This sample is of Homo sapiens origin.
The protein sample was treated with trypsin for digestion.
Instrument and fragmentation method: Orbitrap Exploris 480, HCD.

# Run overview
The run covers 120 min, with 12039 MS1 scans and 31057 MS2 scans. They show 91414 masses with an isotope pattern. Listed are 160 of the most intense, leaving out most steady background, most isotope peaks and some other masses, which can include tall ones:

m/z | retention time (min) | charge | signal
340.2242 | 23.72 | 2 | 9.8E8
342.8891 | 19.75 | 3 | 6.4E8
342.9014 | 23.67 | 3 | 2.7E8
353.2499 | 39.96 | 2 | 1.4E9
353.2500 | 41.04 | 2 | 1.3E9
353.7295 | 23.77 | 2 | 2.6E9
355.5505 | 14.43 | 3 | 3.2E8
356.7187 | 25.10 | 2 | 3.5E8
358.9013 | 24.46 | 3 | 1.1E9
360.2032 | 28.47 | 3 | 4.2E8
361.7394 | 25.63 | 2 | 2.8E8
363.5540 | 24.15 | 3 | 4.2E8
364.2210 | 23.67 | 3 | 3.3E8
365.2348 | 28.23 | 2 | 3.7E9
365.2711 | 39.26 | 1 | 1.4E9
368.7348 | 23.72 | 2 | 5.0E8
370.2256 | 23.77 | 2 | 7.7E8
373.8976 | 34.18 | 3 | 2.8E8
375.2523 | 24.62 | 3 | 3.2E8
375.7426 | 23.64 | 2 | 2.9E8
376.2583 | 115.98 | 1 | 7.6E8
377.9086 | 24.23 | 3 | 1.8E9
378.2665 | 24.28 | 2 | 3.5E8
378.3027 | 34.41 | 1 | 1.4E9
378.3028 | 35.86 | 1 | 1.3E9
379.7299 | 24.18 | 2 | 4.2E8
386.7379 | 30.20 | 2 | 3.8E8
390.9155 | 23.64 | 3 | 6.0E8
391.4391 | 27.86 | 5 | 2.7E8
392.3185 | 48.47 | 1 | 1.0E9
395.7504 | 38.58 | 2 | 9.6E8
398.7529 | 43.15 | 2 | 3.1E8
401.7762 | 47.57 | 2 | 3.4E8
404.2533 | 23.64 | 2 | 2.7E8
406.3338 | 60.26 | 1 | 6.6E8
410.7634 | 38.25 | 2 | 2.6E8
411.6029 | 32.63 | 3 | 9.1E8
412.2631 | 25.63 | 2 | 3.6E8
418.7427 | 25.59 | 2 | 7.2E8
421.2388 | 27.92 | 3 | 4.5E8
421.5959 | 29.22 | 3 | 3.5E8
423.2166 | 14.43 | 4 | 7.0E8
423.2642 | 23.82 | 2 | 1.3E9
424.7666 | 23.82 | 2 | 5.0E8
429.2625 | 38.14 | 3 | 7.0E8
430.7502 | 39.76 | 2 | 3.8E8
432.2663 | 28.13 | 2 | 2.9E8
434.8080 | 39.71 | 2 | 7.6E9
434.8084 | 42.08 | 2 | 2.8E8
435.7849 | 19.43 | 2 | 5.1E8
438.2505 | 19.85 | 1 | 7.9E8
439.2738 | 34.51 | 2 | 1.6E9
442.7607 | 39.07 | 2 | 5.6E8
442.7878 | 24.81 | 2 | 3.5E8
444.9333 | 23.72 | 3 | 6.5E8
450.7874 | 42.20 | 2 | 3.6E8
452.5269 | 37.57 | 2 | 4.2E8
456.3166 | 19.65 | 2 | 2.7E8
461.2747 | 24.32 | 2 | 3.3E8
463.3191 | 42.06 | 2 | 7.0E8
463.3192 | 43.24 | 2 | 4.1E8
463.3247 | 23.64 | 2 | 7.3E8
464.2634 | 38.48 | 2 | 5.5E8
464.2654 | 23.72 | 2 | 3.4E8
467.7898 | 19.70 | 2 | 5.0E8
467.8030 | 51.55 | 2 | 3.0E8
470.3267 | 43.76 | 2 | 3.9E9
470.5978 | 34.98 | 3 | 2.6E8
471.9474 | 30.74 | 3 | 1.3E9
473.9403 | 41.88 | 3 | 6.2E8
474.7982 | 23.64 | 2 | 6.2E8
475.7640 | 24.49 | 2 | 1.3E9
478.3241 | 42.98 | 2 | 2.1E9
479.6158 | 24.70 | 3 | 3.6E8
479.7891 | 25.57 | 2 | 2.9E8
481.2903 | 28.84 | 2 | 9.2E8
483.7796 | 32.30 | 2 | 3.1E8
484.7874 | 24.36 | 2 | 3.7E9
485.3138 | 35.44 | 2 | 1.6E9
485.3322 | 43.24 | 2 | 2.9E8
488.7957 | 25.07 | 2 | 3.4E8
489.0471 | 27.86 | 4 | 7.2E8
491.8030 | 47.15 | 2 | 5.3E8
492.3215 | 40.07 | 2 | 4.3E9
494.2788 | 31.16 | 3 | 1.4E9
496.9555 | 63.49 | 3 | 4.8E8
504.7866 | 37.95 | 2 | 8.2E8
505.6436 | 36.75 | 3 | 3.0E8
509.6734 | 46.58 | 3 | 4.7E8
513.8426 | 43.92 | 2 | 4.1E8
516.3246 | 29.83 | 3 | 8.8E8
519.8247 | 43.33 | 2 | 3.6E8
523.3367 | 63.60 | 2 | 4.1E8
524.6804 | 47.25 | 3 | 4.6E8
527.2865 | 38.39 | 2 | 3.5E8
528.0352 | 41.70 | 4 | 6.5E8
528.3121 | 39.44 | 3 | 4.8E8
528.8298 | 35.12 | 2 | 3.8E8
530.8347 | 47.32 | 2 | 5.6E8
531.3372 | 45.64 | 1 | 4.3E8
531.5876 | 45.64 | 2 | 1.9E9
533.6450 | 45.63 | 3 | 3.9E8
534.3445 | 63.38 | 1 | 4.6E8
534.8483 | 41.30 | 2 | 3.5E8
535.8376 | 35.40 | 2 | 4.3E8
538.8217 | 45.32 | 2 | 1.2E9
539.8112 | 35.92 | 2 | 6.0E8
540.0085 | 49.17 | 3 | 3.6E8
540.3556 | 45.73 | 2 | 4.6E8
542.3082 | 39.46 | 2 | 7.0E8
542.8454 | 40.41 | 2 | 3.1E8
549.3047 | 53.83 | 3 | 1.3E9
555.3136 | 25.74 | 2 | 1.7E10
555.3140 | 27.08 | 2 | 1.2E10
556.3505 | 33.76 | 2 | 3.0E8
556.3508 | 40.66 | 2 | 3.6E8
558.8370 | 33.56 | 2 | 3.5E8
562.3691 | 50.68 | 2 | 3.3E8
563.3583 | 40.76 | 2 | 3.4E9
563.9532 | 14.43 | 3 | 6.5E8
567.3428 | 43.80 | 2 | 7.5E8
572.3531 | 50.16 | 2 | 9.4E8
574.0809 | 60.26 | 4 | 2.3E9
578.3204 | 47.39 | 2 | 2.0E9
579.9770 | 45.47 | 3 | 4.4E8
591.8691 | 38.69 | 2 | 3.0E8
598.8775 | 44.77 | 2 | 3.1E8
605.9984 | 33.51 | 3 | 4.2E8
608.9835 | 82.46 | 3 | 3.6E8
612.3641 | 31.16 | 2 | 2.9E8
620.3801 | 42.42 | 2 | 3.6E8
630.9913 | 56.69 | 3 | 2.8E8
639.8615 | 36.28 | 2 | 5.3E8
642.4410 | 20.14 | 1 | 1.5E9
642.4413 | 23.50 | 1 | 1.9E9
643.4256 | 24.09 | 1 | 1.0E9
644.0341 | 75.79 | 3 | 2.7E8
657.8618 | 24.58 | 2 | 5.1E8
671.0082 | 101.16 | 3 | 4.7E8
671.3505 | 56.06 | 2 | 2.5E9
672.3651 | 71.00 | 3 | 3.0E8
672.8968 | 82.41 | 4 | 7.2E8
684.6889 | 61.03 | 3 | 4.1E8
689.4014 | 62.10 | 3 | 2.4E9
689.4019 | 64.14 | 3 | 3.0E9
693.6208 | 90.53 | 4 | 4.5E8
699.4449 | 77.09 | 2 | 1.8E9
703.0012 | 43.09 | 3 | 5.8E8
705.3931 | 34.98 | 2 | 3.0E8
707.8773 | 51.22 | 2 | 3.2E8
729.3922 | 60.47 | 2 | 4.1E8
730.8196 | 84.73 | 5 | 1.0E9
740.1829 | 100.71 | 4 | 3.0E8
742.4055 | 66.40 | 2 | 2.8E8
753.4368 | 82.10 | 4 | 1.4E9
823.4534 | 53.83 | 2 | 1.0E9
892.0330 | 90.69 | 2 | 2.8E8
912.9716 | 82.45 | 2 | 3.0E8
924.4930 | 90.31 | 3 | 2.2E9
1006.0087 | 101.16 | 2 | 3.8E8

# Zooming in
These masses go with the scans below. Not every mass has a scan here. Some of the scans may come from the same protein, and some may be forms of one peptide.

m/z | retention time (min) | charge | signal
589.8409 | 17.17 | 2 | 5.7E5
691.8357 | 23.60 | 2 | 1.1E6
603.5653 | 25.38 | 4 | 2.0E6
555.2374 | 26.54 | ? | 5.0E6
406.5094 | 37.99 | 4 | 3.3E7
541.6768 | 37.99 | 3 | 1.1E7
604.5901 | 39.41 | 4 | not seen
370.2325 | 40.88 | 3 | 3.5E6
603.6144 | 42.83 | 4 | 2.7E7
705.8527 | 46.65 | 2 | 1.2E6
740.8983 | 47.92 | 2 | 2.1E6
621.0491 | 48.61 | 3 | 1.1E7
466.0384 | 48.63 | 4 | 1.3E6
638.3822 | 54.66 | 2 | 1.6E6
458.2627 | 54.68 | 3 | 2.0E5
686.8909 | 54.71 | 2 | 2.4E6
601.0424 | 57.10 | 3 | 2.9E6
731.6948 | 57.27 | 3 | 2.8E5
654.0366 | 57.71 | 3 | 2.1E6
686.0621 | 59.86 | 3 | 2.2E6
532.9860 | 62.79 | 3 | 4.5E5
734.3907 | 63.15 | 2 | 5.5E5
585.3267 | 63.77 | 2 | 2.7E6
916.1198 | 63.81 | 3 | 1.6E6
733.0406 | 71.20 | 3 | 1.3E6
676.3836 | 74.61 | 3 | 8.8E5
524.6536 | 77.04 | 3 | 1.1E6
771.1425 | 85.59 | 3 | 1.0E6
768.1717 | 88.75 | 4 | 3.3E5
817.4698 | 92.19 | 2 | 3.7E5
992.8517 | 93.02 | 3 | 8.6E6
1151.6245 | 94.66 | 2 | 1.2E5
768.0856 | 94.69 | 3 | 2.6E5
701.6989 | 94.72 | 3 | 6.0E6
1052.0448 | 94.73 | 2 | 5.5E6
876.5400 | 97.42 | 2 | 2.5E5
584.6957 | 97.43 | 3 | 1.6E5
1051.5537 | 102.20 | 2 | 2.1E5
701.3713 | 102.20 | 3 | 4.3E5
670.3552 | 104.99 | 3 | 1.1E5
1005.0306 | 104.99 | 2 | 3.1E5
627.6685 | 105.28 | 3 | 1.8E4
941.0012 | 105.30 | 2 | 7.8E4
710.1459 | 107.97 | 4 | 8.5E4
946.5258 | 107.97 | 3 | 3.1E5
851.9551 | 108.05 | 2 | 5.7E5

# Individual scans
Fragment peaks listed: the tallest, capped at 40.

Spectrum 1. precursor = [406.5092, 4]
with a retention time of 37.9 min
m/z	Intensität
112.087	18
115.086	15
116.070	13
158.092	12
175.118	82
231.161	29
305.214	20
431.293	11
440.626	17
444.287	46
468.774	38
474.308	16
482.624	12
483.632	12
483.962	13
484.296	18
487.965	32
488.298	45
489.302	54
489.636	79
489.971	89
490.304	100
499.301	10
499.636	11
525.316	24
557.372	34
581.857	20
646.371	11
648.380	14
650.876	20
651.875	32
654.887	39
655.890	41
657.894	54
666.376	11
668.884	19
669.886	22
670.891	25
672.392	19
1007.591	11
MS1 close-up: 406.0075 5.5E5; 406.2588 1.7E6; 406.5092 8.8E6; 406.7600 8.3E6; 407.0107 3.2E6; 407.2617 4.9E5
Likeliest peptide: [+304.2071]-RLLAEK[+304.2071]ER
How sure: firm
From: Prelamin-A/C (LMNA, P02545)
Peak identities:
ion	m/z
y1	175.118
b5²⁺	444.287
y5²⁺	468.774
b2-NH3	557.372
b1²⁺	231.161
y6²⁺	525.316
y7²⁺	581.857
tag ion	305.214
imm. R-NH3	112.087
b6³⁺	440.626
y1-NH3	158.092

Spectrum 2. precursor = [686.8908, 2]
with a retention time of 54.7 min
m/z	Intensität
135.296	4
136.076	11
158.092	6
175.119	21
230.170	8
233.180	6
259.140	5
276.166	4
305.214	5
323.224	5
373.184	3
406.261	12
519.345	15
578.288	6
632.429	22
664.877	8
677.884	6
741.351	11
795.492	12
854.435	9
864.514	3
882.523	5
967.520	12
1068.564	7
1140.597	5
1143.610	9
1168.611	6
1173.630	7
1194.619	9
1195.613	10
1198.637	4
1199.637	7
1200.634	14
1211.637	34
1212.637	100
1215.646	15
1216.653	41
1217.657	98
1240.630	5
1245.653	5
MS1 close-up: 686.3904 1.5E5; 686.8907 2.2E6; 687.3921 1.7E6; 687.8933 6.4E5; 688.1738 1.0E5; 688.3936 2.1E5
Likeliest peptide: [+304.2071]-TLIYSTNTR
How sure: firm
From: Immunoglobulin lambda variable 8-61 (IGLV8-61, A0A075B6I0)
Peak identities:
ion	m/z
b3	632.429
y1	175.119
b2	519.345
b1	406.261
b4	795.492
y8	967.520
y6	741.351
imm. Y	136.076
y7	854.435
y1-NH3	158.092
y5	578.288
prec-H2O²⁺	677.884
y2-NH3	259.140
tag ion	305.214
b5	882.523
y2	276.166
y3-NH3	373.184
b5-H2O	864.514

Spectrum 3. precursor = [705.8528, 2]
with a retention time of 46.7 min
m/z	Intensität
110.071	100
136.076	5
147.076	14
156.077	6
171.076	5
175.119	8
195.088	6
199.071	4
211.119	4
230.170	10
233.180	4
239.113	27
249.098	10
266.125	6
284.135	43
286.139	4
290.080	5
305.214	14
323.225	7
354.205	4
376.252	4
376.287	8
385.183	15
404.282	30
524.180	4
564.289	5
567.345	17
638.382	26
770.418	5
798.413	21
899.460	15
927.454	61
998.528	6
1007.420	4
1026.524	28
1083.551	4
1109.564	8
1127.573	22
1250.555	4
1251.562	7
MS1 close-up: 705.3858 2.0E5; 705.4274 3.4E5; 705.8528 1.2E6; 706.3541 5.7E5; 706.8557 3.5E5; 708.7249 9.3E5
Likeliest peptide: [+304.2071]-VYAC[+57.0215]EVTHQ
How sure: firm
From: Immunoglobulin kappa light chain (P0DOX7) (or a close relative)
Peak identities:
ion	m/z
imm. H	110.071
b5	927.454
y2	284.135
b1	404.282
b6	1026.524
TH internal	239.113
b3	638.382
b7	1127.573
b4	798.413
b2	567.345
y3	385.183
a5	899.460
tag ion	305.214
y1	147.076
b7-H2O	1109.564
a1	376.287
y2-H2O	266.125
a6	998.528
C[+57.0215]E internal	290.080
imm. Y	136.076
a4	770.418
y8	1007.420
TH-CO internal	211.119
YAC[+57.0215]E internal	524.180

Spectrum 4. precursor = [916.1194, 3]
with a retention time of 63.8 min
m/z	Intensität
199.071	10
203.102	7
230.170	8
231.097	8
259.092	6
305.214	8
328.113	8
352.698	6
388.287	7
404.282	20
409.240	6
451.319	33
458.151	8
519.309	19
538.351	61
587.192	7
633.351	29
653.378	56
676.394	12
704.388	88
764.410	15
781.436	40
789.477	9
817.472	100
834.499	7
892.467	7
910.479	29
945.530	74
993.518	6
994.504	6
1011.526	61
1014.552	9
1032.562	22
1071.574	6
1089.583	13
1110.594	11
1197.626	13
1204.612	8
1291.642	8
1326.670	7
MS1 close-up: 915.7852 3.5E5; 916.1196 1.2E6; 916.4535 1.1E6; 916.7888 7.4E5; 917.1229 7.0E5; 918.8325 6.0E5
Likeliest peptide: [+304.2071]-VDNALQSGN[+0.9840]SQ[+0.9840]ESVTEQDSK[+304.2071]
How sure: good
Other contenders: [+304.2071]-VDNALQSGN[+0.9840]SQESVTEQDSK[+304.2071] as its M+1 isotope - speculative
From: Immunoglobulin kappa light chain (P0DOX7) (or a close relative)
Peak identities (top candidate):
ion	m/z
b5	817.472
b4	704.388
b6	945.530
y2	538.351
y6	1011.526
y3	653.378
y4	781.436
y1	451.319
b3	633.351
y5	910.479
b7	1032.562
b1	404.282
b2	519.309
y4-NH3	764.410
b8	1089.583
y8	1197.626
a4	676.394
y7	1110.594
a5	789.477
b7-H2O	1014.552
b10	1291.642
tag ion	305.214
b9	1204.612
TE internal	231.097
TE-CO internal	203.102
y5-H2O	892.467
y9	1326.670
b8-H2O	1071.574
y6-H2O	993.518
Q[+0.9840]E internal	259.092
y6-NH3	994.504

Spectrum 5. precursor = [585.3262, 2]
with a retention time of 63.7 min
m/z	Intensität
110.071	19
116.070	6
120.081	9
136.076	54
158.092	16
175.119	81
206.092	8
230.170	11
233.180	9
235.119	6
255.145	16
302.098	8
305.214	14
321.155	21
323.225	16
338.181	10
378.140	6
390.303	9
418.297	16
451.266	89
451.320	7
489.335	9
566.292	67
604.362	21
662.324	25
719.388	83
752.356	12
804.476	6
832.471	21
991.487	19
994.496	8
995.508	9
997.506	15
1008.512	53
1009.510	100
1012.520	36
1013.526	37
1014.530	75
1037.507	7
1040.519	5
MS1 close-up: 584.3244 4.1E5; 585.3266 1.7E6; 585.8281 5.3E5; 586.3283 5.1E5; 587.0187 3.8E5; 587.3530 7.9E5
Likeliest peptide: [+304.2071]-LADDLYR
How sure: firm
From: Isoform 2 of Attractin (ATRN, O75882-2) (or a close relative)
Peak identities:
ion	m/z
y3	451.266
b4	719.388
y1	175.119
y4	566.292
imm. Y	136.076
y2-NH3	321.155
b5	832.471
b3	604.362
b1	418.297
y1-NH3	158.092
tag ion	305.214
y6	752.356
y2	338.181
b2	489.335
a1	390.303
ADD internal	302.098
a5	804.476

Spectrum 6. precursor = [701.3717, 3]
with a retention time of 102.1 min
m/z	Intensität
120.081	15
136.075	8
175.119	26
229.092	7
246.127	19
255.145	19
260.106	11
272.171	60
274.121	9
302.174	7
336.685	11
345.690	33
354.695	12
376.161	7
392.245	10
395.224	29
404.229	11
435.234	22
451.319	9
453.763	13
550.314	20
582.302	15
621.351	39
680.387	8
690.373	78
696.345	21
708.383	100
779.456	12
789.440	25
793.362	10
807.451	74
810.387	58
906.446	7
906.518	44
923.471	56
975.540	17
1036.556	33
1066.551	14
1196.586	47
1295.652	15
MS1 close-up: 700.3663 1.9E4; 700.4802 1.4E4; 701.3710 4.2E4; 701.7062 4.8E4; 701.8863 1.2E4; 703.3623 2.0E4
Likeliest peptide: [+304.2071]-SGTASVVC[+57.0215]LLNNFYPR
How sure: firm
From: Immunoglobulin kappa light chain (P0DOX7) (or a close relative)
Peak identities:
ion	m/z
b5	708.383
b5-H2O	690.373
b6	807.451
y2	272.171
y6	810.387
y7	923.471
y9	1196.586
b7	906.518
b4	621.351
y8	1036.556
y1	175.119
b6-H2O	789.440
y3	435.234
y5	696.345
b3	550.314
y2-NH3	255.145
C[+57.0215]L-CO internal	246.127
imm. F	120.081
y4	582.302
y10	1295.652
b8	1066.551
a6	779.456
VC[+57.0215] internal	260.106
b1	392.245
y6-NH3	793.362
C[+57.0215]L internal	274.121
imm. Y	136.075
a5	680.387
NNF internal	376.161
y7-NH3	906.446
NN internal	229.092

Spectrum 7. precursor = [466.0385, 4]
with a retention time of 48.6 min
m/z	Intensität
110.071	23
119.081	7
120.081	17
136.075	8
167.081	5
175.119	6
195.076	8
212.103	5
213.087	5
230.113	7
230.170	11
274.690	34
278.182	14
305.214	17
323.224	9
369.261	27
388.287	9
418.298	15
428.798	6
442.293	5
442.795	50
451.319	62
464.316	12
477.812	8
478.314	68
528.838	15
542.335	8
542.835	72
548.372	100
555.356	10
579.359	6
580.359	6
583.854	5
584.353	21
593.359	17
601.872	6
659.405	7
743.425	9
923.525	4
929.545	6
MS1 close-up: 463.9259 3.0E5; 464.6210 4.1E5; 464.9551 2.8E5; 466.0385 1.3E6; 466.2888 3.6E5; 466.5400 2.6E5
Likeliest peptide: [+304.2071]-K[+304.2071]FAETQPK[+304.2071]
How sure: firm
From: Elongation factor 1-gamma (EEF1G, P26641)
Peak identities:
ion	m/z
y2	548.372
b4²⁺	542.835
b3²⁺	478.314
y1	451.319
b2²⁺	442.795
y2²⁺	274.690
b1²⁺	369.261
b5-H2O²⁺	584.353
b5²⁺	593.359
imm. F	120.081
tag ion	305.214
y3-NH3	659.405
TQ internal	230.113
TQ-H2O internal	212.103

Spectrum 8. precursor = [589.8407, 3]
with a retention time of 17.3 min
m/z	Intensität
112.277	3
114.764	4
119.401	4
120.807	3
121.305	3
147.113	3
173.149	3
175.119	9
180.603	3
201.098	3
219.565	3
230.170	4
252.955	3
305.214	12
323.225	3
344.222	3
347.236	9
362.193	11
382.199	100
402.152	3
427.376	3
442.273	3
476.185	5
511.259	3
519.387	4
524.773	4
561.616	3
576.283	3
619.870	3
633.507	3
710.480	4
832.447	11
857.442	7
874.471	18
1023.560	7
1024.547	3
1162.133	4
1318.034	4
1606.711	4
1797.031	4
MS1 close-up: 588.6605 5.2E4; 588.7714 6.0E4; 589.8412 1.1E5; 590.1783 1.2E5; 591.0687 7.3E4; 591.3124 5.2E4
Likeliest peptide: no peptide assigned

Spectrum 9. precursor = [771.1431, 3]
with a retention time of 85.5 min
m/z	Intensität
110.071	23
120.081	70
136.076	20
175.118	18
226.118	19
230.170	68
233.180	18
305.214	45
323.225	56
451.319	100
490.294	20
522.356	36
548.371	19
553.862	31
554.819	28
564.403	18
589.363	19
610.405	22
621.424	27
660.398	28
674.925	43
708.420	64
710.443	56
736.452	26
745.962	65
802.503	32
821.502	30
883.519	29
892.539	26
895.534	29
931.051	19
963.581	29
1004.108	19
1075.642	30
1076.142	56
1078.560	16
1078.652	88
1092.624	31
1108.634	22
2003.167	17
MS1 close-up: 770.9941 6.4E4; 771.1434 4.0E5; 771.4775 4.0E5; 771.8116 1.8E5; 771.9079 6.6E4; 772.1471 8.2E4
Likeliest peptide: no peptide assigned

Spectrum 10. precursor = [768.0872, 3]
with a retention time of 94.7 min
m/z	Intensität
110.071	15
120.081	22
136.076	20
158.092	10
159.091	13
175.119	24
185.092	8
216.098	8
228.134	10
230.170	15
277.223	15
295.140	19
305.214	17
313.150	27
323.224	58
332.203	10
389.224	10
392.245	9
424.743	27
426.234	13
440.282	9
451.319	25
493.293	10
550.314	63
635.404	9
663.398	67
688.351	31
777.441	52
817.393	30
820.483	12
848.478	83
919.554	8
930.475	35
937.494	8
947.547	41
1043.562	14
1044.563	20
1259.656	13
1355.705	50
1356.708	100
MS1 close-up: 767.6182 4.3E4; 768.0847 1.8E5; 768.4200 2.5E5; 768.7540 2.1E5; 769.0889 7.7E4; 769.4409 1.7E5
Likeliest peptide: [+304.2071]-STGLNAVPSQILEGQWAAR
How sure: firm
From: Integrin alpha-V (ITGAV, P06756)
Peak identities:
ion	m/z
b6	848.478
b4	663.398
b3	550.314
b5	777.441
y12	1355.705
b7	947.547
y8	930.475
y6	688.351
y7	817.393
PSQ internal	313.150
y1	175.119
PSQ-H2O internal	295.140
tag ion	305.214
y9	1043.562
imm. W	159.091
PSQI internal	426.234
a6	820.483
b2	493.293
y1-NH3	158.092
LN internal	228.134
a4	635.404
b1	392.245
SQ internal	216.098
a7	919.554
PS internal	185.092

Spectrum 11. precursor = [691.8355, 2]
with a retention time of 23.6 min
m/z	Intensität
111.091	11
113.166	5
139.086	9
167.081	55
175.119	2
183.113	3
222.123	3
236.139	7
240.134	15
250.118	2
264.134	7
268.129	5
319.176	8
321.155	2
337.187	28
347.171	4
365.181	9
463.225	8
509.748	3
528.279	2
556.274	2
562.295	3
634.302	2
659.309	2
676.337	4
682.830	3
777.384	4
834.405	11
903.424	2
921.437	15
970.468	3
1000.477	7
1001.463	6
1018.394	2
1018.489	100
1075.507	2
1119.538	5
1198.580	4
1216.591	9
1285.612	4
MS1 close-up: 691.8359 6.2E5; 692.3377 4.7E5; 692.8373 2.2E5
Likeliest peptide: unknown

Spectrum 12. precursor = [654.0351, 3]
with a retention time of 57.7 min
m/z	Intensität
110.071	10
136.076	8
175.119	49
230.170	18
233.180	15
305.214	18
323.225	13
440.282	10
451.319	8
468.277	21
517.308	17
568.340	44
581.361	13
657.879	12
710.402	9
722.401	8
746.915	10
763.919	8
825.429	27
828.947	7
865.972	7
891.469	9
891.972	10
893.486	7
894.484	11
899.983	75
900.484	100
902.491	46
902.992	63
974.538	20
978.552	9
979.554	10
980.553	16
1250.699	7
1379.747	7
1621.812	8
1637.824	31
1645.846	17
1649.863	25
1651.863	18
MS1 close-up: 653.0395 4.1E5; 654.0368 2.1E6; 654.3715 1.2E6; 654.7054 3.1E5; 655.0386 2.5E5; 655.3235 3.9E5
Likeliest peptide: [+304.2071]-YLEN[+0.9840]GK[+304.2071]ETLQR
How sure: firm
From: HLA class I histocompatibility antigen, A alpha chain (HLA-A, P04439) (or a close relative)
Peak identities:
ion	m/z
y1	175.119
y7²⁺	568.340
b4	825.429
b1	468.277
tag ion	305.214
y4	517.308
prec²⁺	980.553
b2	581.361
b6²⁺	657.879
y10²⁺	746.915
a1	440.282
b3	710.402
b8-H2O²⁺	763.919
b7²⁺	722.401
imm. Y	136.076
y8	1250.699
y9	1379.747

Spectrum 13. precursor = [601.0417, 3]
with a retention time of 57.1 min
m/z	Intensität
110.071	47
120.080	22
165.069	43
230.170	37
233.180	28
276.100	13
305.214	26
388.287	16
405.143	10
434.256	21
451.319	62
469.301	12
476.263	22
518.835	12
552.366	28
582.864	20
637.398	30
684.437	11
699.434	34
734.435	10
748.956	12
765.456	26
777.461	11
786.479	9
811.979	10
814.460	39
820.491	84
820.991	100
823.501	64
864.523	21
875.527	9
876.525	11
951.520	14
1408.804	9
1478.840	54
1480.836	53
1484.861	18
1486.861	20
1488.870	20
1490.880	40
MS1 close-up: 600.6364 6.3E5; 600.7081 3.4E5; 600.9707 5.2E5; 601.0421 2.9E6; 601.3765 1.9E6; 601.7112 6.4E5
Likeliest peptide: [+304.2071]-EAK[+304.2071]VQWK[+304.2071]
How sure: firm
From: Immunoglobulin kappa light chain (P0DOX7) (or a close relative)
Peak identities:
ion	m/z
y1	451.319
y2	637.398
tag ion	305.214
y3	765.456
y4	864.523
b1	434.256
b5²⁺	582.864
b3²⁺	469.301
b4²⁺	518.835
y6²⁺	684.437

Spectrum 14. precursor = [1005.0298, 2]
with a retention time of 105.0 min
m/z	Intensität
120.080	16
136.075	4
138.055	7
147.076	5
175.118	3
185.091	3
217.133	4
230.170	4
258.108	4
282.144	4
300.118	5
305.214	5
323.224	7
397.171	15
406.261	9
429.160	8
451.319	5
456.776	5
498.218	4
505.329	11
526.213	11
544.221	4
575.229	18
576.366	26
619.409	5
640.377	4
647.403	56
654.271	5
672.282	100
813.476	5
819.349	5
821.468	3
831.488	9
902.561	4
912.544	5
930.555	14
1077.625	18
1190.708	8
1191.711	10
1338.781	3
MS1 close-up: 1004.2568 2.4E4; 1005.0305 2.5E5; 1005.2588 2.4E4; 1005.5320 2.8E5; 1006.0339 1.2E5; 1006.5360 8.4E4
Likeliest peptide: [+304.2071]-TVAAPSVFIFPPSDEQ
How sure: firm
From: Immunoglobulin kappa light chain (P0DOX7) (or a close relative)
Peak identities:
ion	m/z
y6	672.282
b4	647.403
b3	576.366
y5	575.229
b8	1077.625
imm. F	120.080
PPSD internal	397.171
b7	930.555
b2	505.329
PPSDE internal	526.213
b9 13C	1191.711
b6	831.488
b1	406.261
b9	1190.708
PSDE internal	429.160
PSD internal	300.118
y6-H2O	654.271
b6-H2O	813.476
tag ion	305.214
y1	147.076
b7-H2O	912.544
a4	619.409
y7	819.349
PPS internal	282.144
a7	902.561
y2-H2O	258.108
PS internal	185.091

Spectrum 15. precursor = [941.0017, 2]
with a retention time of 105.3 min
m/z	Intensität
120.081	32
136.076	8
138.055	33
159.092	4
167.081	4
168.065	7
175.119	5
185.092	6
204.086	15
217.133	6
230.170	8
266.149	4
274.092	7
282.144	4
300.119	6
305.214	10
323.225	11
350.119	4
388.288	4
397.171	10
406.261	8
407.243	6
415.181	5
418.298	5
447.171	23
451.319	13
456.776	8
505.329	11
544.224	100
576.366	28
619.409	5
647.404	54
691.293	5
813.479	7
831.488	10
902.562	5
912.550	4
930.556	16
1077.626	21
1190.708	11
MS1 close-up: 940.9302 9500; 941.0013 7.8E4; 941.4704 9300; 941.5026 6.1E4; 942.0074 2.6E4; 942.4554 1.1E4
Against scan 14, this peptide measures about 128.06 Da lighter. Recurring here: that scan's b1, b2, b3, b4, b6, b7, b8 and b9. Shifted by that mass: that scan's y5 to 447.171 (y4 here), y6 to 544.224 (y5 here), y7 to 691.293 (y6 here).
Likeliest peptide: [+304.2071]-TVAAPSVFIFPPSDE
How sure: firm
From: Immunoglobulin kappa light chain (P0DOX7) (or a close relative)
Peak identities:
ion	m/z
y5	544.224
b4	647.404
imm. F	120.081
b3	576.366
y4	447.171
b8	1077.626
b7	930.556
b9	1190.708
b2	505.329
b6	831.488
PPSD internal	397.171
tag ion	305.214
b1	406.261
b6-H2O	813.479
PSD internal	300.119
PS internal	185.092
a7	902.562
y6	691.293
a4	619.409
b7-H2O	912.550
PS-H2O internal	167.081
PPS internal	282.144
y3	350.119

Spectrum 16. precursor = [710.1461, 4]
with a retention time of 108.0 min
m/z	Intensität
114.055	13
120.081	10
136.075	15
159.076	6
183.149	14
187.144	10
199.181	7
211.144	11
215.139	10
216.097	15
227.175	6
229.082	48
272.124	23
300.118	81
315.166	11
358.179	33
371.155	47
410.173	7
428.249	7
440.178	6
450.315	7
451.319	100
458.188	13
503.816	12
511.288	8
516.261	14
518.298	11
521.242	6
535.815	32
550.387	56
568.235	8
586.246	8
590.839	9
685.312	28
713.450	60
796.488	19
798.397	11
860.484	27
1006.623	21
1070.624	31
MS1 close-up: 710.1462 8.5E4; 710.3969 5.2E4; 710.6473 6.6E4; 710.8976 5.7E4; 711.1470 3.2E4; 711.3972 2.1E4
Likeliest peptide: [+42.0106]-ADAASQVLLGSGLTILSQPLM[+15.9949]YVK[+304.2071]
How sure: firm
From: Mitochondrial carrier homolog 2 (MTCH2, Q9Y6C9)
Peak identities:
ion	m/z
y1	451.319
b3	300.118
y3	713.450
y2	550.387
b2	229.082
b4	371.155
PLM[+15.9949] internal	358.179
y6²⁺	535.815
y6	1070.624
b7	685.312
y4	860.484
a3	272.124
y6-CH4SO	1006.623
y4-CH4SO	796.488
SQ internal	216.097
imm. Y	136.075
PL-CO internal	183.149
b5	458.188
b1	114.055
y6-CH4SO²⁺	503.816
SQV internal	315.166
PL internal	211.144
b8	798.397
LT internal	215.139
LT-CO internal	187.144
b6-H2O	568.235
b6	586.246
SQVL internal	428.249
LL-CO internal	199.181
M[+15.9949]YV internal	410.173
b5-H2O	440.178
PLM[+15.9949]Y internal	521.242
AS internal	159.076
LL internal	227.175

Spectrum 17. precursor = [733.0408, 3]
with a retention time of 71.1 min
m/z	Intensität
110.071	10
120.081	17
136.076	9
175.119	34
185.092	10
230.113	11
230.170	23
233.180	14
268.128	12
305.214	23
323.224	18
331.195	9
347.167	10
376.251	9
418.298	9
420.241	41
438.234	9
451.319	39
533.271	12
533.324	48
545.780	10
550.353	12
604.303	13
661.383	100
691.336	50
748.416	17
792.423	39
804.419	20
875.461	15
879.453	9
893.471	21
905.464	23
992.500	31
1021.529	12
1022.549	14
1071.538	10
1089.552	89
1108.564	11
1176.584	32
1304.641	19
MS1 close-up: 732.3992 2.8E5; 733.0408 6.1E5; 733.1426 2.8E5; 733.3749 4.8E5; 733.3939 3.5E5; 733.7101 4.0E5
Likeliest peptide: [+304.2071]-DIQMTQSPSTLSASVGDR
How sure: firm
From: Immunoglobulin kappa light chain (P0DOX7) (or a close relative)
Peak identities:
ion	m/z
b3	661.383
y11	1089.552
y7	691.336
b2	533.324
b1	420.241
b4	792.423
y1	175.119
y12	1176.584
y10	992.500
tag ion	305.214
y9	905.464
b5	893.471
y8	804.419
y13	1304.641
b5-H2O	875.461
y6	604.303
b6	1021.529
y5	533.271
b7	1108.564
TQ internal	230.113
SP internal	185.092
y11-H2O	1071.538
y3	347.167

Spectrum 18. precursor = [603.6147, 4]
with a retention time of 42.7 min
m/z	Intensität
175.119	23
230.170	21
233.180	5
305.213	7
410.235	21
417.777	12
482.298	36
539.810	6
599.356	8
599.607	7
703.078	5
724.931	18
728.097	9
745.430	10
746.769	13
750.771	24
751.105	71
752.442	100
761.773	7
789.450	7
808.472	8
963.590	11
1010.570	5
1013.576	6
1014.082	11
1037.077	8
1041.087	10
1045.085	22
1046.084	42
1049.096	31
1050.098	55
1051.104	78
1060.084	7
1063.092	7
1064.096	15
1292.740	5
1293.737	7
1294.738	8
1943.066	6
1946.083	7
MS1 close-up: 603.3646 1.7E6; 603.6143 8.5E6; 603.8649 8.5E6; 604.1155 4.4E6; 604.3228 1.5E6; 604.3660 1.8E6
Likeliest peptide: no reliable match

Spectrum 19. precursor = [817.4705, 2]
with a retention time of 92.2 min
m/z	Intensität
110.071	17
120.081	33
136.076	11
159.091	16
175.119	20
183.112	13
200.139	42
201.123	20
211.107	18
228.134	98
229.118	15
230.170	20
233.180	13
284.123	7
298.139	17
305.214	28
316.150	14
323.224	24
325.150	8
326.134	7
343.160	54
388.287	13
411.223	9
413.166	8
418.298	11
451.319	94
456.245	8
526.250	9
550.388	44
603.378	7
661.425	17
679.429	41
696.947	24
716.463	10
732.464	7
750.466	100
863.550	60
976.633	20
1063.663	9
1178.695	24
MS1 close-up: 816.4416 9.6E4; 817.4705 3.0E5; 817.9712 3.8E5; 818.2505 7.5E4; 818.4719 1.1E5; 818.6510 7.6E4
Likeliest peptide: unidentified

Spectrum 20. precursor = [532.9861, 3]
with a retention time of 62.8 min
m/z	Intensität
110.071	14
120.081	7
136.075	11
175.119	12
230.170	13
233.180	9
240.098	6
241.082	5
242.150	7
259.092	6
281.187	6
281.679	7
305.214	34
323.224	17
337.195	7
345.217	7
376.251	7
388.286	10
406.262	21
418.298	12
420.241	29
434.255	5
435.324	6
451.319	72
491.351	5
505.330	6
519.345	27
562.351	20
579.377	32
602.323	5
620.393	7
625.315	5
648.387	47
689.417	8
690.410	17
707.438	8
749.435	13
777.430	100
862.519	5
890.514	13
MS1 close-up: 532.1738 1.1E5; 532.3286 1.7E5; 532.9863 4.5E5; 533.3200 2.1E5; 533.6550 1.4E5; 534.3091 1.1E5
Likeliest peptide: [+304.2071]-TIEELQQK[+304.2071]
How sure: firm
From: Keratin, type I cuticular Ha1 (KRT31, Q15323) (or a close relative), a common contaminant
Peak identities:
ion	m/z
b4	777.430
y1	451.319
b3	648.387
tag ion	305.214
y2	579.377
b2	519.345
b1	406.262
y2-NH3	562.351
y3-NH3	690.410
a4	749.435
b5	890.514
y3	707.438
LQ internal	242.150
y2-NH3²⁺	281.679
a3	620.393
EE internal	259.092
a2	491.351
EE-H2O internal	241.082
a5	862.519

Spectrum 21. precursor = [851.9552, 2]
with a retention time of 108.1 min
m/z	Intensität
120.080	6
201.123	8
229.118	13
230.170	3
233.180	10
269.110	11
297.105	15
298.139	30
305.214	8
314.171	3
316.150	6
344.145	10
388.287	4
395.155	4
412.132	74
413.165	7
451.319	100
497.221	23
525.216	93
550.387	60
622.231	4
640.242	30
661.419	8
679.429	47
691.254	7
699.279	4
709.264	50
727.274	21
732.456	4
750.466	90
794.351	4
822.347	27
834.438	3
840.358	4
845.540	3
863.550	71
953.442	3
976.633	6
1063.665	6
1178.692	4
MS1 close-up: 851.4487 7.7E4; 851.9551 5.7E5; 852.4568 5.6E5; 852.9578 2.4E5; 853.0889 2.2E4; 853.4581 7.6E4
Likeliest peptide: unidentified

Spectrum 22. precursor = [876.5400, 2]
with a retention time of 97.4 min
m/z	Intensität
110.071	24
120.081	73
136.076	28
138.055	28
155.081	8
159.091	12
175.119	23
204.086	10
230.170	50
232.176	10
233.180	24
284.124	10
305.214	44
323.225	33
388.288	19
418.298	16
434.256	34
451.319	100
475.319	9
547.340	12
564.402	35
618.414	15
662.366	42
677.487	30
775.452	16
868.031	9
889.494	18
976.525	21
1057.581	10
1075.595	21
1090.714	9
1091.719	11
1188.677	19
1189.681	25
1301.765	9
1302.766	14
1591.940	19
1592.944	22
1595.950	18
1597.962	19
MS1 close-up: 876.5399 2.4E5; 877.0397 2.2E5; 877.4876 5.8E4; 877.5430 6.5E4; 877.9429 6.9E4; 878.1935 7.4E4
Likeliest peptide: [+304.2071]-ELDLNSVLLK[+304.2071]
How sure: firm
From: Ribonuclease T2 (RNASET2, O00584)
Peak identities:
ion	m/z
y1	451.319
tag ion	305.214
b3	662.366
y2	564.402
b1	434.256
y3	677.487
b8 13C	1189.681
b6	976.525
b7	1075.595
b8	1188.677
b5	889.494
b4	775.452
b9 13C	1302.766
b2	547.340
y7 13C	1091.719
b7-H2O	1057.581
b9	1301.765
prec-NH3²⁺	868.031
y7	1090.714

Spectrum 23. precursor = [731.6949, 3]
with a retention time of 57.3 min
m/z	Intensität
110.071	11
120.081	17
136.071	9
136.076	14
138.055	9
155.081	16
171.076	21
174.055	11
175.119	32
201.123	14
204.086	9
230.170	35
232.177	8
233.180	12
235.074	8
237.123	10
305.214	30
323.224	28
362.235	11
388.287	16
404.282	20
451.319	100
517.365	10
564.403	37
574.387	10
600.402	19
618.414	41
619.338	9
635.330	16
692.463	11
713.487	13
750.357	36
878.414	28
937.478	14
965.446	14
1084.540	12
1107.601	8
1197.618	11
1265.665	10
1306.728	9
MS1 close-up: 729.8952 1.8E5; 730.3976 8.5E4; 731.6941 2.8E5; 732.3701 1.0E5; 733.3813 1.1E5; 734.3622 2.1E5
Likeliest peptide: [+304.2071]-SNEDQSM[+15.9949]GNW[+31.9898]QIK[+304.2071]
How sure: good
From: Prelamin-A/C (LMNA, P02545)
Peak identities:
ion	m/z
y1	451.319
y2	564.403
b4	750.357
tag ion	305.214
b5	878.414
b3	635.330
b6	965.446
y3	692.463

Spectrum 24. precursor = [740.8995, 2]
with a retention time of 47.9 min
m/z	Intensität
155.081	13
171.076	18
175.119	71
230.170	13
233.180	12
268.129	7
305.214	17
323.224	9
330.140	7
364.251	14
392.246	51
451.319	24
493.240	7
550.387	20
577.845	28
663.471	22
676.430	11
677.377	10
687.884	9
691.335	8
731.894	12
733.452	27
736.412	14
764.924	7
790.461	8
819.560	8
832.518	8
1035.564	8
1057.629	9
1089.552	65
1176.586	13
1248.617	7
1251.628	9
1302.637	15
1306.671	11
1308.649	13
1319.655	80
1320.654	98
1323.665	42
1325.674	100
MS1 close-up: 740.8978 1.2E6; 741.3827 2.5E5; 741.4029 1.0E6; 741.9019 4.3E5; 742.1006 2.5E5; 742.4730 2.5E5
Relative to scan 17, this peptide measures about 716.32 Da lighter. Shared peaks include that scan's y1, y7 and y11. Moved by the same mass: scan 17's b7 to 392.246 (b1 here).
Likeliest peptide: [+304.2071]-SPSTLSASVGDR
How sure: fair
From: Immunoglobulin kappa light chain (P0DOX7) (or a close relative), if the peptide is right
Peak identities:
ion	m/z
y1	175.119
y11	1089.552
b1	392.246
tag ion	305.214
a1	364.251
prec-H2O²⁺	731.894
b11	1306.671
b4	677.377
b5	790.461
y7	691.335
b8	1035.564
y3-NH3	330.140

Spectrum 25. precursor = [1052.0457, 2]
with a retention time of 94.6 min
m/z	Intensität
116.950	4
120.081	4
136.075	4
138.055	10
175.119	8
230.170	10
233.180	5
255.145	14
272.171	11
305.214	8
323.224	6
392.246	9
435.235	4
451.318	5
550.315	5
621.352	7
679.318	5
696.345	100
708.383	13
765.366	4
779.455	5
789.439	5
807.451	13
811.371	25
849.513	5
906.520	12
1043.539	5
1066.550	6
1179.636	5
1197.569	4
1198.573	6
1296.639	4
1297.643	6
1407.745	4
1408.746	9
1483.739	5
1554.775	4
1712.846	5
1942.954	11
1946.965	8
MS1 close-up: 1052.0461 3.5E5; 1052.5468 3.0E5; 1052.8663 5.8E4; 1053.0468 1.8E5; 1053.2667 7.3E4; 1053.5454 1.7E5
Relative to scan 6, the neutral mass is about 0.98 Da heavier. Recurring here: scan 6's b5, b6, b7, b8, y1, y2, y3 and y5. Moved by the same mass: that scan's y6 to 811.371, y9 to 1197.569, y10 to 1296.639.
Likeliest peptide: [+304.2071]-SGTASVVC[+57.0215]LLN[+0.9840]NFYPR
How sure: firm
From: Immunoglobulin kappa light chain (P0DOX7) (or a close relative)
Peak identities:
ion	m/z
y5	696.345
y6	811.371
y2-NH3	255.145
b5	708.383
b6	807.451
b7	906.520
y2	272.171
b1	392.246
tag ion	305.214
y1	175.119
b4	621.352
y10 13C	1297.643
y9 13C	1198.573
b8	1066.550
b9	1179.636
b3	550.315
y5-NH3	679.318
prec-NH3²⁺	1043.539
a6	779.455
b6-H2O	789.439
imm. Y	136.075
b11	1407.745
y10	1296.639
imm. F	120.081
y3	435.235
y9	1197.569

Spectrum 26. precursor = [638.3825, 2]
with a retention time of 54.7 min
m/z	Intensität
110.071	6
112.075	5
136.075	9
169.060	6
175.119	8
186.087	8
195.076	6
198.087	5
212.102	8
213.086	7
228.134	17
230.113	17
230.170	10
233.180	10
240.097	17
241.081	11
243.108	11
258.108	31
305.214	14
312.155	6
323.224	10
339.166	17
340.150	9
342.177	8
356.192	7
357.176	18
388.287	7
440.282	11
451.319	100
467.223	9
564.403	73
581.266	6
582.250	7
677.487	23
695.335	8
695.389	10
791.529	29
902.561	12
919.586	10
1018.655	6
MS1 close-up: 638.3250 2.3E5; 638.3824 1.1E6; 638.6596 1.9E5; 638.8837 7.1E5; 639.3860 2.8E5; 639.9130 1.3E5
Likeliest peptide: QEVQNLIK[+304.2071]
How sure: firm
From: Dihydropyrimidinase-related protein 3 (DPYSL3, Q14195)
Peak identities:
ion	m/z
y1	451.319
y2	564.403
b2	258.108
y4	791.529
y3	677.487
b3	357.176
VQ internal	228.134
b3-H2O	339.166
a2	230.113
b2-H2O	240.097
tag ion	305.214
y5-NH3	902.561
QN internal	243.108
b2-NH3	241.081
y5	919.586
b3-NH3	340.150
b4-H2O	467.223
b6-NH3	695.335
VQN internal	342.177
b5-NH3	582.250
QNL internal	356.192
b5-H2O	581.266
y6	1018.655

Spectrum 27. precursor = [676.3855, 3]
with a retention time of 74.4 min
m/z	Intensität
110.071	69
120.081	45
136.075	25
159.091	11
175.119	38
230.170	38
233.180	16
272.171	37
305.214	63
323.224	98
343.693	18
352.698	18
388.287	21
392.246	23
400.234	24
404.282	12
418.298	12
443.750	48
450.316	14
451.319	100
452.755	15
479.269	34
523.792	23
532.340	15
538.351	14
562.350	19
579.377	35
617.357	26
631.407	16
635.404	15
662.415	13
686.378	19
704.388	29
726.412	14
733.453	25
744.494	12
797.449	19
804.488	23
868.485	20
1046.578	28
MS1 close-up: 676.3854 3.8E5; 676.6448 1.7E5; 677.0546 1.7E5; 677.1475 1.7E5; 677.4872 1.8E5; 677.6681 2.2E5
Likeliest peptide: [+304.2071]-SPQSLSAAIAAM[+15.9949]QK[+304.2071]
How sure: firm
From: Matrix metalloproteinase-14 (MMP14, P50281)
Peak identities:
ion	m/z
y1	451.319
tag ion	305.214
y2	579.377
b4	704.388
b8	1046.578
b3	617.357
y4-CH4SO	733.453
y5-CH4SO	804.488
b1	392.246
y5	868.485
y4	797.449
b4-H2O	686.378
y2-NH3	562.350
y3	726.412
y3-CH4SO	662.415

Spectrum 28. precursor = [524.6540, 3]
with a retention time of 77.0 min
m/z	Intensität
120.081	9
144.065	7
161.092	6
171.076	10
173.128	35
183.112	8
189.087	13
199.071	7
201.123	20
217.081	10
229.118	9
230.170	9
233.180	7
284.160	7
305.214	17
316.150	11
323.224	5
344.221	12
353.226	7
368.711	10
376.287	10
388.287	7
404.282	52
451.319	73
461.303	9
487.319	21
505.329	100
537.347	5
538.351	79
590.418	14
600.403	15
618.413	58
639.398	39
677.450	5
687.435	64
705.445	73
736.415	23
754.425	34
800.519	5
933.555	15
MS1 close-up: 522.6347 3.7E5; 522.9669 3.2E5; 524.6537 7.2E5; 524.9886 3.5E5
Likeliest peptide: unknown

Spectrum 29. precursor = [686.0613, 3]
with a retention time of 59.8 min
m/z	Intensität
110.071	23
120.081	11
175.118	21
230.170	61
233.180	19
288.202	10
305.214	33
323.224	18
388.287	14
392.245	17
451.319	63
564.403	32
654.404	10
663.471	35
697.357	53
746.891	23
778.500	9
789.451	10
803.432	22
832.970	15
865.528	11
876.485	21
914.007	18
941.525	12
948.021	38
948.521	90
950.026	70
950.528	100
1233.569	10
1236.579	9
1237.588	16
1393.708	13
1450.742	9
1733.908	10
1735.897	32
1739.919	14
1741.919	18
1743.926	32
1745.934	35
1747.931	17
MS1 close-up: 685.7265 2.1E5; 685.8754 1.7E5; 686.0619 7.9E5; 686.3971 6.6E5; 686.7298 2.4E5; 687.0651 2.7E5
Likeliest peptide: no reliable match

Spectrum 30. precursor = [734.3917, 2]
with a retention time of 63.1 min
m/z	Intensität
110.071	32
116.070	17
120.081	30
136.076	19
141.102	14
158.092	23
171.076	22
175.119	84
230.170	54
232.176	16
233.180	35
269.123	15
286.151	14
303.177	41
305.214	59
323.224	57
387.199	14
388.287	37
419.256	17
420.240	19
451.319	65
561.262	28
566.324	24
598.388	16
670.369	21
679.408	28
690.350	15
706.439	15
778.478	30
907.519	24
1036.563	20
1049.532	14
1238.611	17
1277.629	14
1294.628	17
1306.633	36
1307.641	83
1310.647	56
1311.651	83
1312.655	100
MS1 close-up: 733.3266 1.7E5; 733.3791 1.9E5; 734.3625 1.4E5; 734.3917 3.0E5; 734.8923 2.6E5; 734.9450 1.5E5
Likeliest peptide: [+304.2071]-NFLVEEEQR
How sure: firm
From: E3 ubiquitin-protein ligase TRIM21 (TRIM21, P19474)
Peak identities:
ion	m/z
y1	175.119
tag ion	305.214
y2	303.177
b4	778.478
imm. F	120.081
b3	679.408
y4	561.262
b2	566.324
b5	907.519
y1-NH3	158.092
b6	1036.563
b1	419.256
y8	1049.532
y2-NH3	286.151

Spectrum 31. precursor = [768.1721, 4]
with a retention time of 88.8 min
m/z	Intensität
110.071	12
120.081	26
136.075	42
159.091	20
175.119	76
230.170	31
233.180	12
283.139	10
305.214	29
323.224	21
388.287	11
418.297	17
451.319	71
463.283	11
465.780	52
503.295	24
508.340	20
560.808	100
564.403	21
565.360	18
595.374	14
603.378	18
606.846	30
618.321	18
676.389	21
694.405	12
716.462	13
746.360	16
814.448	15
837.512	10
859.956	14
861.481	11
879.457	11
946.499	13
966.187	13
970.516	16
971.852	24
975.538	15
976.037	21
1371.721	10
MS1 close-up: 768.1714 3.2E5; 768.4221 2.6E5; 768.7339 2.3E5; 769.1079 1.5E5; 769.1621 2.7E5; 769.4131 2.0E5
Likeliest peptide: [+304.2071]-LQEK[+304.2071]EDLQELN[+0.9840]DRLAVYIDR
How sure: good
From: Prelamin-A/C (LMNA, P02545)
Peak identities:
ion	m/z
y9²⁺	560.808
y1	175.119
imm. Y	136.075
tag ion	305.214
y8²⁺	503.295
b11²⁺ 13C	976.037
b6²⁺	676.389
y10²⁺	618.321
b1	418.297
b11²⁺	975.538
y14²⁺	859.956
b9²⁺	861.481

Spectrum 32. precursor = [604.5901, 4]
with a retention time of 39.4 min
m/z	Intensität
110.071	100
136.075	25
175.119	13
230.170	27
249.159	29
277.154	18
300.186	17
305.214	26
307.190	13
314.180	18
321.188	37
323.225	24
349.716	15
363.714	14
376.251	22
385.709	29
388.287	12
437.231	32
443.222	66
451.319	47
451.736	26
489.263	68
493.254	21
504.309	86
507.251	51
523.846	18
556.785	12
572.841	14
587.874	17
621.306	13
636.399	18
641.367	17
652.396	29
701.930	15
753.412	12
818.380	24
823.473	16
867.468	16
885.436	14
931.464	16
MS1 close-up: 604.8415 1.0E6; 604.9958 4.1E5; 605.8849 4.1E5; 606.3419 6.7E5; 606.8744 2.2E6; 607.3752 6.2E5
Likeliest peptide: [+304.2071]-AQHEDQVEQYK[+304.2071]K[+304.2071]
How sure: firm
From: Prelamin-A/C (LMNA, P02545)
Peak identities:
ion	m/z
imm. H	110.071
b2	504.309
b5²⁺	443.222
b6²⁺	507.251
y1	451.319
b3²⁺	321.188
b4²⁺	385.709
y5²⁺	652.396
tag ion	305.214
imm. Y	136.075
b1	376.251
y3²⁺	523.846
y4²⁺	587.874
b3	641.367
y8²⁺	823.473
y6²⁺	701.930
b5	885.436
b8²⁺	621.306
b7²⁺	556.785

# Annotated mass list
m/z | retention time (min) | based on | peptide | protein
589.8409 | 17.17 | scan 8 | not assigned | -
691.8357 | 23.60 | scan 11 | not assigned | -
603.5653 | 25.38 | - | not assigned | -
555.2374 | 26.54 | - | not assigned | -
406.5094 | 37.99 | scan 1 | [+304.2071]-RLLAEK[+304.2071]ER | LMNA
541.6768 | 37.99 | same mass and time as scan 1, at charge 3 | [+304.2071]-RLLAEK[+304.2071]ER | LMNA
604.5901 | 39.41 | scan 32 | [+304.2071]-AQHEDQVEQYK[+304.2071]K[+304.2071] | LMNA
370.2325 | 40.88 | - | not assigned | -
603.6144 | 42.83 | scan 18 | not assigned | -
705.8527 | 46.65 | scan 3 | [+304.2071]-VYAC[+57.0215]EVTHQ | Immunoglobulin kappa light chain (P0DOX7) (or a close relative)
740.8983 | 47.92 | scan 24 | [+304.2071]-SPSTLSASVGDR (uncertain) | Immunoglobulin kappa light chain (P0DOX7) (or a close relative), if the peptide is right
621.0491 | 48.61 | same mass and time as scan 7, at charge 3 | [+304.2071]-K[+304.2071]FAETQPK[+304.2071] | EEF1G
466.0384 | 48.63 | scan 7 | [+304.2071]-K[+304.2071]FAETQPK[+304.2071] | EEF1G
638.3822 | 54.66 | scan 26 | QEVQNLIK[+304.2071] | DPYSL3
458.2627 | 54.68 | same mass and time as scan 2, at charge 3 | [+304.2071]-TLIYSTNTR | IGLV8-61
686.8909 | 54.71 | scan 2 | [+304.2071]-TLIYSTNTR | IGLV8-61
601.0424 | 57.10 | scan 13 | [+304.2071]-EAK[+304.2071]VQWK[+304.2071] | Immunoglobulin kappa light chain (P0DOX7) (or a close relative)
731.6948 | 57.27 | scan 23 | [+304.2071]-SNEDQSM[+15.9949]GNW[+31.9898]QIK[+304.2071] | LMNA
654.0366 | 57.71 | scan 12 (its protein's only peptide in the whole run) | [+304.2071]-YLEN[+0.9840]GK[+304.2071]ETLQR | HLA-A (or a close relative) (rests on one peptide)
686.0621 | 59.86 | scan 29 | not assigned | -
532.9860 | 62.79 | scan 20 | [+304.2071]-TIEELQQK[+304.2071] | KRT31 (or a close relative), a contaminant
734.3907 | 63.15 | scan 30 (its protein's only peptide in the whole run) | [+304.2071]-NFLVEEEQR | TRIM21 (rests on one peptide)
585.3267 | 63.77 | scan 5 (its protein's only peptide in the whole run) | [+304.2071]-LADDLYR | ATRN (or a close relative) (rests on one peptide)
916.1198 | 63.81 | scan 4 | [+304.2071]-VDNALQSGN[+0.9840]SQ[+0.9840]ESVTEQDSK[+304.2071] | Immunoglobulin kappa light chain (P0DOX7) (or a close relative)
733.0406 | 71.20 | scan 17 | [+304.2071]-DIQMTQSPSTLSASVGDR | Immunoglobulin kappa light chain (P0DOX7) (or a close relative)
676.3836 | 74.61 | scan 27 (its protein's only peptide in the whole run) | [+304.2071]-SPQSLSAAIAAM[+15.9949]QK[+304.2071] | MMP14 (rests on one peptide)
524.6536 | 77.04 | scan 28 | not assigned | -
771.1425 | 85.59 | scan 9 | not assigned | -
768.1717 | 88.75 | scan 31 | [+304.2071]-LQEK[+304.2071]EDLQELN[+0.9840]DRLAVYIDR | LMNA
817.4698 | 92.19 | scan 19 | not assigned | -
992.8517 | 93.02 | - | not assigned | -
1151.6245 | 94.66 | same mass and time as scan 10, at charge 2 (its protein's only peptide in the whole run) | [+304.2071]-STGLNAVPSQILEGQWAAR | ITGAV (rests on one peptide)
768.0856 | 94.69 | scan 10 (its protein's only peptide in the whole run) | [+304.2071]-STGLNAVPSQILEGQWAAR | ITGAV (rests on one peptide)
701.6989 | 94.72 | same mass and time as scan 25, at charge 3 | [+304.2071]-SGTASVVC[+57.0215]LLN[+0.9840]NFYPR | Immunoglobulin kappa light chain (P0DOX7) (or a close relative)
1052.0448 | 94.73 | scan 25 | [+304.2071]-SGTASVVC[+57.0215]LLN[+0.9840]NFYPR | Immunoglobulin kappa light chain (P0DOX7) (or a close relative)
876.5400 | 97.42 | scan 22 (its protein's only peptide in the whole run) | [+304.2071]-ELDLNSVLLK[+304.2071] | RNASET2 (rests on one peptide)
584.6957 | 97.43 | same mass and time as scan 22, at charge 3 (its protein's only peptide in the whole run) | [+304.2071]-ELDLNSVLLK[+304.2071] | RNASET2 (rests on one peptide)
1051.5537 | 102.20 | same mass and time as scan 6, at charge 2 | [+304.2071]-SGTASVVC[+57.0215]LLNNFYPR | Immunoglobulin kappa light chain (P0DOX7) (or a close relative)
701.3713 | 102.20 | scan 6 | [+304.2071]-SGTASVVC[+57.0215]LLNNFYPR | Immunoglobulin kappa light chain (P0DOX7) (or a close relative)
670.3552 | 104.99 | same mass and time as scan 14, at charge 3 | [+304.2071]-TVAAPSVFIFPPSDEQ | Immunoglobulin kappa light chain (P0DOX7) (or a close relative)
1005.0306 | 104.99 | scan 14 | [+304.2071]-TVAAPSVFIFPPSDEQ | Immunoglobulin kappa light chain (P0DOX7) (or a close relative)
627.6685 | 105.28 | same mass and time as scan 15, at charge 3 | [+304.2071]-TVAAPSVFIFPPSDE | Immunoglobulin kappa light chain (P0DOX7) (or a close relative)
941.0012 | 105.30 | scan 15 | [+304.2071]-TVAAPSVFIFPPSDE | Immunoglobulin kappa light chain (P0DOX7) (or a close relative)
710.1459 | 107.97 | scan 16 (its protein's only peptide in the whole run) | [+42.0106]-ADAASQVLLGSGLTILSQPLM[+15.9949]YVK[+304.2071] | MTCH2 (rests on one peptide)
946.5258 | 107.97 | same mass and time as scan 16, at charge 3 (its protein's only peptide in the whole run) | [+42.0106]-ADAASQVLLGSGLTILSQPLM[+15.9949]YVK[+304.2071] | MTCH2 (rests on one peptide)
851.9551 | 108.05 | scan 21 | not assigned | -

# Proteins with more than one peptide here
- Scans 1, 23, 31 and 32: 4 peptides of Prelamin-A/C (LMNA, P02545). These scans cover residues 29-48, 250-261, 336-343 and 458-470 of its 664 residues.
- Scans 3, 4, 6, 13, 14, 15, 17 and 25: 7 peptides of Immunoglobulin kappa light chain (P0DOX7). These scans cover residues 1-18, 109-124, 127-169 and 191-199 of its 214 residues. Each could also come from a close relative. Scan 24 may belong here too.